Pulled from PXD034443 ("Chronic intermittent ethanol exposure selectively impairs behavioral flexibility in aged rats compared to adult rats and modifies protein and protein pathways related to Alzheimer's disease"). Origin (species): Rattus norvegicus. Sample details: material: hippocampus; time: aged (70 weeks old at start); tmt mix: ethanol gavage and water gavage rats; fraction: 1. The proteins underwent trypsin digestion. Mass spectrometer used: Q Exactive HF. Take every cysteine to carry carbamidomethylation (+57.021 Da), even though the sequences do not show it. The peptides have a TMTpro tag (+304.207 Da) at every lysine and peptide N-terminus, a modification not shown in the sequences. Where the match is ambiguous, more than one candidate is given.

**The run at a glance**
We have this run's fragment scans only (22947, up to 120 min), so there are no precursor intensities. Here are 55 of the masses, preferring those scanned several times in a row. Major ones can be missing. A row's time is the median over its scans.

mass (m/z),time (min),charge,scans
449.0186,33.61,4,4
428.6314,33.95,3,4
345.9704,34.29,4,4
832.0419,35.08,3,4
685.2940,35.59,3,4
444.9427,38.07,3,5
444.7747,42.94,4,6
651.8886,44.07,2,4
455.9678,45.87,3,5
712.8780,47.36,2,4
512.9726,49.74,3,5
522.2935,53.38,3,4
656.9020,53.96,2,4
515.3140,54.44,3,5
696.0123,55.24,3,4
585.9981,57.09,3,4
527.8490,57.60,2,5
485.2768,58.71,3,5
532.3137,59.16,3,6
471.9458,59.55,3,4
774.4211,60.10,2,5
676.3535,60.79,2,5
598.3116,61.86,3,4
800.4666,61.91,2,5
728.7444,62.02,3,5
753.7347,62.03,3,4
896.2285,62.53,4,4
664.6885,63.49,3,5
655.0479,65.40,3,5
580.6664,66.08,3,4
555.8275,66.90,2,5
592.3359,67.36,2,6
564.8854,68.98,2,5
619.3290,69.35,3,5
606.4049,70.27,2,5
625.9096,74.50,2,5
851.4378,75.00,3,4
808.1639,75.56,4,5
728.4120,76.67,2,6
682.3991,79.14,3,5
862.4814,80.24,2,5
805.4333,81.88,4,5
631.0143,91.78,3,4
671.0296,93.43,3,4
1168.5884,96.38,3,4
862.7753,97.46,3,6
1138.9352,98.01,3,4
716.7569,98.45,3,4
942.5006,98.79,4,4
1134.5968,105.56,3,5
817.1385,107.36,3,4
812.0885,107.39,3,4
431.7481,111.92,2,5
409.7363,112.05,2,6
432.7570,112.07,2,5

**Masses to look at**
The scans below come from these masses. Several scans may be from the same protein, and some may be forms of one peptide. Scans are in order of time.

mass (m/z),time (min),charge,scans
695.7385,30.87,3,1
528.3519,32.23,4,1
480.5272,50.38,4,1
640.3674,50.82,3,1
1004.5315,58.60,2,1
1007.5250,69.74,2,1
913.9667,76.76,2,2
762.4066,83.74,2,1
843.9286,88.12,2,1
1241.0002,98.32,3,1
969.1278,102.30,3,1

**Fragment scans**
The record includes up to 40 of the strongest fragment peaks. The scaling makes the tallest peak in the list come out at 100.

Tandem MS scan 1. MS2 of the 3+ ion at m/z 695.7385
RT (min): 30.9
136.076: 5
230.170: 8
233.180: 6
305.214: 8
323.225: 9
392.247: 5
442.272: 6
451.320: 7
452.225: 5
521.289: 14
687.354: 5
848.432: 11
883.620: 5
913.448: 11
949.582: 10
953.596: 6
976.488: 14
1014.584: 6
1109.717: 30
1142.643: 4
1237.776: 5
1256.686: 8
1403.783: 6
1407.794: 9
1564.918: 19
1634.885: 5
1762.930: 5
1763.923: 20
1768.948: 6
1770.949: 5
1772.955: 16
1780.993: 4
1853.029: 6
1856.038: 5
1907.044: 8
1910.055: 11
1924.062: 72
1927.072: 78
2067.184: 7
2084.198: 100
Possible identities:
* SEPTEQPEKK, probability 99%
Protein: Atlastin-1 (Atl1, Q6PST4)
Fragment ions: 305.214 is intact tag, 392.247 is b1, 451.320 is y1, 521.289 is b2, 848.432 is b5, 883.620 is y2, 976.488 is b6, 1109.717 is y4, 1237.776 is y5, 1564.918 is y8, 1634.885 is b9

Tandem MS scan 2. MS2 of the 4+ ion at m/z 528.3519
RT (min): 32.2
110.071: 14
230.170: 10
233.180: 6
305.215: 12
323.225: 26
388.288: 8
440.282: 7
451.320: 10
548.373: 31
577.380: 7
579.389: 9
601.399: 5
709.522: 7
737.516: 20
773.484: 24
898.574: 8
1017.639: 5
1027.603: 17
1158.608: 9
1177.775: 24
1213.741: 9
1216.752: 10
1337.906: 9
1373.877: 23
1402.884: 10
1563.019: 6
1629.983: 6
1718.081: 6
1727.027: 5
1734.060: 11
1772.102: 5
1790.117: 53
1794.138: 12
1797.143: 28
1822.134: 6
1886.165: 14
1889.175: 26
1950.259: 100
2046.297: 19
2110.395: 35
Possible identities:
* KPAKPQPK, probability 99%
Protein: YTH domain-containing family protein (Ythdf3, A6IH99)
Fragment ions: 305.215 is intact tag, 451.320 is y1, 548.373 is y2, 709.522 is a1, 737.516 is b1, 773.484 is y4, 1337.906 is b4, 1373.877 is y7, 1563.019 is b6, 2110.395 is parent

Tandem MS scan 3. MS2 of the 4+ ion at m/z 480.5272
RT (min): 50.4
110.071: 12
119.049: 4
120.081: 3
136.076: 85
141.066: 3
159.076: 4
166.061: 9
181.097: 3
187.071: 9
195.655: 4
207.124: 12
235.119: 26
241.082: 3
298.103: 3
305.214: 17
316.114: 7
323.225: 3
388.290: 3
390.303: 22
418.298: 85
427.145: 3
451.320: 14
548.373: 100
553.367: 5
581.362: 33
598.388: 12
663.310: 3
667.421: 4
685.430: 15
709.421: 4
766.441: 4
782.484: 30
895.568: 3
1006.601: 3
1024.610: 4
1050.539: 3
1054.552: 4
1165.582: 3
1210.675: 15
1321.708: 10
Possible identities:
* IYQGEELPHPK, probability 99%
Protein: Atlastin-1 (Atl1, Q6PST4)
Fragment ions: 110.071 is H immonium, 136.076 is Y immonium, 159.076 is GE-CO internal, 187.071 is GE internal, 207.124 is PH-CO internal, 235.119 is PH internal, 298.103 is GEE-H2O internal, 305.214 is intact tag, 316.114 is GEE internal, 390.303 is a1, 418.298 is b1, 451.320 is y1, 548.373 is y2, 553.367 is a2, 581.362 is b2, 667.421 is y3-H2O, 685.430 is y3, 709.421 is b3, 766.441 is b4, 782.484 is y4, 895.568 is y5, 1006.601 is y6-H2O, 1024.610 is y6, 1210.675 is y8, 1321.708 is y9-NH3

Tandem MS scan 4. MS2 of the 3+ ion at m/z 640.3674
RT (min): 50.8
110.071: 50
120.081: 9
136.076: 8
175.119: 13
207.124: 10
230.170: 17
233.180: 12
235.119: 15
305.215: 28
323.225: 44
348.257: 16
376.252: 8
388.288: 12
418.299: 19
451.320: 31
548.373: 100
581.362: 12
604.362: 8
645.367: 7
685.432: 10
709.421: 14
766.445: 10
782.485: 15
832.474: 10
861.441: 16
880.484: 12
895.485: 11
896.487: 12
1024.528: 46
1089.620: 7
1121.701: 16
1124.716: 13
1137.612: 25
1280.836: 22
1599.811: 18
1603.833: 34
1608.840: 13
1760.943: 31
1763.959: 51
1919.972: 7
Same neutral mass as scan 3, in a different charge state and at about the same time. Recurring here: that scan's b1, b2, b3, b4, y1, y2, y3 and y4.
Possible identities:
* IYQGEELPHPK, probability 99%
Protein: Atlastin-1 (Atl1, Q6PST4)
Fragment ions: 110.071 is H immonium, 136.076 is Y immonium, 207.124 is PH-CO internal, 235.119 is PH internal, 305.215 is intact tag, 418.299 is b1, 451.320 is y1, 548.373 is y2, 581.362 is b2, 685.432 is y3, 709.421 is b3, 766.445 is b4, 782.485 is y4, 895.485 is b5, 896.487 is b5 iso1, 1024.528 is b6, 1137.612 is b7

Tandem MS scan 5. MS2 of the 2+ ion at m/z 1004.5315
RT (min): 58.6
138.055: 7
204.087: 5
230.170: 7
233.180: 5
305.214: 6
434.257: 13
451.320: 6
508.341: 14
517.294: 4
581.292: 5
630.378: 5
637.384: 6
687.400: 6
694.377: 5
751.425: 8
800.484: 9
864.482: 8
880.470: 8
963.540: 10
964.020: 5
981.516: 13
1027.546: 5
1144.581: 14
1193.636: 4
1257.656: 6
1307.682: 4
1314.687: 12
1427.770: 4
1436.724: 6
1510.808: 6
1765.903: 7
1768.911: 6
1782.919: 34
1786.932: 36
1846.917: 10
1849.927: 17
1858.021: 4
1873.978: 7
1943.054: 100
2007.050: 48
Possible identities:
* EM[+15.9949]LGLYTENEGK, probability 99%
Protein: Heat shock 70 kDa protein 4 (Hspa4, O88600)
Fragment ions: 305.214 is intact tag, 434.257 is b1, 451.320 is y1, 508.341 is y2, 517.294 is b2-CH4SO, 581.292 is b2, 630.378 is b3-CH4SO, 637.384 is y3, 687.400 is b4-CH4SO, 694.377 is b3, 751.425 is y4, 800.484 is b5-CH4SO, 864.482 is b5, 880.470 is y5, 981.516 is y6, 1027.546 is b6, 1144.581 is y7, 1193.636 is b8-CH4SO, 1307.682 is b9-CH4SO, 1314.687 is y9, 1427.770 is y10, 1436.724 is b10-CH4SO, 1510.808 is y11-CH4SO

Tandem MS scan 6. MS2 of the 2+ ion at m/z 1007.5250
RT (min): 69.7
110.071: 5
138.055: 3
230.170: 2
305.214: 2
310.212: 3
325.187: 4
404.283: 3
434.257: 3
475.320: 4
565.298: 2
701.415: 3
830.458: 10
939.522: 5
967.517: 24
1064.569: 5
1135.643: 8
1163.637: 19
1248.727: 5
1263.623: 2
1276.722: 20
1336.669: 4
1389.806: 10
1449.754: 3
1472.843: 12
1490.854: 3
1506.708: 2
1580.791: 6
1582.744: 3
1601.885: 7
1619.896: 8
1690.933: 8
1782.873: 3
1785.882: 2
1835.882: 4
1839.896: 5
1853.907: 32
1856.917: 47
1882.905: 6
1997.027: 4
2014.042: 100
Possible identities:
* EMLGLYTENEGK, carrying a sodium ion in place of a proton (+21.982 Da) at an undetermined site, probability 40%
Protein: Heat shock 70 kDa protein 4 (Hspa4, O88600), if the peptide is right
Fragment ions: 305.214 is intact tag, 434.257 is b1, 565.298 is b2, 1263.623 is b8, 1336.669 is y9, 1449.754 is y10, 1506.708 is b10, 1580.791 is y11, 2014.042 is parent

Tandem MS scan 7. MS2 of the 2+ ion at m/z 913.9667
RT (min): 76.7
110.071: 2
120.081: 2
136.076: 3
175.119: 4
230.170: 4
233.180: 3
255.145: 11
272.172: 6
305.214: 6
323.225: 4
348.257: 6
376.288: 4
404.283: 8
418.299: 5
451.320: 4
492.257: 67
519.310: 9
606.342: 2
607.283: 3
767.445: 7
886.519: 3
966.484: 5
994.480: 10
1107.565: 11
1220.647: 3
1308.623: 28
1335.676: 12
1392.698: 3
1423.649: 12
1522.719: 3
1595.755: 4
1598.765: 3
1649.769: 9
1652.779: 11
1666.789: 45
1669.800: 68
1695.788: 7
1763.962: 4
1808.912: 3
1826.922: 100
Possible identities:
* VDSSN[-17.0265]GFLIDGYPR, probability 70%
Protein: Adenylate kinase isoenzyme 1 (Ak1, P39069), if the peptide is right
Fragment ions: 120.081 is F immonium, 136.076 is Y immonium, 175.119 is y1, 255.145 is y2-NH3, 272.172 is y2, 305.214 is intact tag, 376.288 is a1, 404.283 is b1, 492.257 is y4, 519.310 is b2, 606.342 is b3, 607.283 is y5, 966.484 is a7, 994.480 is b7, 1107.565 is b8, 1220.647 is b9, 1308.623 is y12, 1335.676 is b10, 1392.698 is b11, 1423.649 is y13, 1826.922 is parent

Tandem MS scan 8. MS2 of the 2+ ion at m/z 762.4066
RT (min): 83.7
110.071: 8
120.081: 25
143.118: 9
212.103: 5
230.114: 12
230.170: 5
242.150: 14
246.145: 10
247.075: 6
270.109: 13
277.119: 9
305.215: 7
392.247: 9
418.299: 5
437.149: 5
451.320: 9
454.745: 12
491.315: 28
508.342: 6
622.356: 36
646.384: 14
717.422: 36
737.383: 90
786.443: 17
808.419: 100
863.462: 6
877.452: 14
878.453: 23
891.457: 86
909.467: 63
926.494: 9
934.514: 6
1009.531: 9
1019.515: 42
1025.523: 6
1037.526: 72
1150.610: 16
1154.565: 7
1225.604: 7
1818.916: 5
Possible identities:
* SVMDATQIAGLN, probability 99%
Protein: Heat shock 70 kDa protein 4 (Hspa4, O88600)
Fragment ions: 212.103 is TQ-H2O internal, 230.114 is TQ internal, 242.150 is QI internal, 246.145 is y2, 247.075 is MD internal, 305.215 is intact tag, 392.247 is b1, 491.315 is b2, 622.356 is b3, 737.383 is b4, 808.419 is b5, 891.457 is b6-H2O, 909.467 is b6, 1009.531 is a7, 1019.515 is b7-H2O, 1037.526 is b7, 1150.610 is b8

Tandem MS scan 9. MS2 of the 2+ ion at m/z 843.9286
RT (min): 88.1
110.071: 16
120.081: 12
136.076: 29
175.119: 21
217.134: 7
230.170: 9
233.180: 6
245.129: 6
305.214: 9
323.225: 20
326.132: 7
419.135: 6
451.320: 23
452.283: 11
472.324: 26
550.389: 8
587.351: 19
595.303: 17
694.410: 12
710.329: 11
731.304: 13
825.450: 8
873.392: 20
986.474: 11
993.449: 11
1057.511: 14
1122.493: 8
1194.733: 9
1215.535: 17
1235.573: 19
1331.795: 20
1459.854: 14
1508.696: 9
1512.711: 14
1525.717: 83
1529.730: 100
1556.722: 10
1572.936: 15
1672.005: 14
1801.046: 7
Possible identities:
* FLEMCDDLLAR, probability 99%
Protein: Heat shock 70 kDa protein 4 (Hspa4, O88600)
Fragment ions: 120.081 is F immonium, 175.119 is y1, 305.214 is intact tag, 452.283 is b1, 472.324 is y4, 587.351 is y5, 694.410 is b3, 825.450 is b4, 993.449 is y8, 1122.493 is y9, 1215.535 is b7, 1235.573 is y10

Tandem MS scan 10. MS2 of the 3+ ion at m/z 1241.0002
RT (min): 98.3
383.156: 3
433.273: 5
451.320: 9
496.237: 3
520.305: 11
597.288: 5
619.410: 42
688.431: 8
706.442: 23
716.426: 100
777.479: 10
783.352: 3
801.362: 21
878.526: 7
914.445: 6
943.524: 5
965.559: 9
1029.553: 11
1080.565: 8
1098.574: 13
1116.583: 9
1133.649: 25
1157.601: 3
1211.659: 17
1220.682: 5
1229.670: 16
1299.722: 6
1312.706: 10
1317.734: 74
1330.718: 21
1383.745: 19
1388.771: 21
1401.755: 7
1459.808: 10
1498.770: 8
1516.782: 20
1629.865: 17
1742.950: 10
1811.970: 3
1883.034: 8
Possible identities:
* GASPVPESSLTADLLSVDAFAAPSPASTASPAK, probability 99%
Protein: Synaptosome associated protein 91 (Snap91, F1LRK0)
Fragment ions: 433.273 is b2, 451.320 is y1, 520.305 is b3, 597.288 is PVPESS internal, 619.410 is y3, 688.431 is y4-H2O, 706.442 is y4, 716.426 is b5, 777.479 is y5, 878.526 is y6, 965.559 is y7, 1029.553 is b8, 1098.574 is b9-H2O, 1116.583 is b9, 1133.649 is y9, 1211.659 is b10-H2O, 1220.682 is y10, 1229.670 is b10, 1299.722 is y11-H2O, 1312.706 is b11-H2O, 1317.734 is y11, 1330.718 is b11, 1383.745 is b12-H2O, 1388.771 is y12, 1401.755 is b12, 1459.808 is y13, 1498.770 is b13-H2O, 1516.782 is b13, 1629.865 is b14, 1742.950 is b15, 1811.970 is b16-H2O

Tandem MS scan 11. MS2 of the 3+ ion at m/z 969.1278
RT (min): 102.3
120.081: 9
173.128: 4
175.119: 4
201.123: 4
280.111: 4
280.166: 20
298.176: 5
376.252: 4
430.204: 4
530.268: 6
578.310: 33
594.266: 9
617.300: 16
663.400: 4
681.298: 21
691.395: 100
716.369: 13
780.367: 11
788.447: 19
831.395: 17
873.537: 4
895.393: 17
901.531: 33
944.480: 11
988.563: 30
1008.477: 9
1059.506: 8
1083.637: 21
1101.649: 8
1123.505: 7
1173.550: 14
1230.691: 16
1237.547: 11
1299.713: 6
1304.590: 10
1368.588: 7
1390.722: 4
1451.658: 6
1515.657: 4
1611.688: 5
Possible identities:
* ASDLPLSIECFMNDIDVSGTM[+15.9949]NR, probability 99%
Protein: Heat shock 70 kDa protein 4 (Hspa4, O88600)
Fragment ions: 120.081 is F immonium, 173.128 is LS-CO internal, 175.119 is y1, 201.123 is LS internal, 280.166 is PLS-H2O internal, 298.176 is PLS internal, 376.252 is b1, 530.268 is y5-CH4SO, 578.310 is b3, 594.266 is y5, 617.300 is y6-CH4SO, 663.400 is a4, 681.298 is y6, 691.395 is b4, 716.369 is y7-CH4SO, 780.367 is y7, 788.447 is b5, 831.395 is y8-CH4SO, 873.537 is a6, 895.393 is y8, 901.531 is b6, 944.480 is y9-CH4SO, 988.563 is b7, 1008.477 is y9, 1059.506 is y10-CH4SO, 1083.637 is b8-H2O, 1101.649 is b8, 1123.505 is y10, 1173.550 is y11-CH4SO, 1230.691 is b9, 1237.547 is y11, 1304.590 is y12-CH4SO, 1368.588 is y12, 1390.722 is b10, 1451.658 is y13-CH4SO, 1515.657 is y13, 1611.688 is y14-CH4SO

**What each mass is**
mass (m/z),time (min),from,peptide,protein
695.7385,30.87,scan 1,SEPTEQPEKK,Atl1
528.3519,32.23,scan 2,KPAKPQPK,Ythdf3
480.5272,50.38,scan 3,IYQGEELPHPK,Atl1
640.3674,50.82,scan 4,IYQGEELPHPK,Atl1
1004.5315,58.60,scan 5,EM[+15.9949]LGLYTENEGK,Hspa4
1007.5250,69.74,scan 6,"EMLGLYTENEGK, carrying a sodium ion in place of a proton (+21.982 Da) at an undetermined site (only a guess)","Hspa4, if the peptide is right"
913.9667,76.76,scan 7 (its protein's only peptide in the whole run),VDSSN[-17.0265]GFLIDGYPR (uncertain),"Ak1, if the peptide is right (rests on one peptide)"
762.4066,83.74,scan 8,SVMDATQIAGLN,Hspa4
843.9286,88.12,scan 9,FLEMCDDLLAR,Hspa4
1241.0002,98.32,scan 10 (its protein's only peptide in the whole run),GASPVPESSLTADLLSVDAFAAPSPASTASPAK,Snap91 (rests on one peptide)
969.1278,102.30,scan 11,ASDLPLSIECFMNDIDVSGTM[+15.9949]NR,Hspa4

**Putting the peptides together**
- Scans 1, 3 and 4: 2 peptides of Atlastin-1 (Atl1, Q6PST4). These scans cover residues 335-345 and 547-556 of its 558 residues.
- Scans 5, 8, 9 and 11: 4 peptides of Heat shock 70 kDa protein 4 (Hspa4, O88600). These scans cover residues 155-166, 281-303, 306-316 and 592-603 of its 840 residues. Scan 6 may belong here too.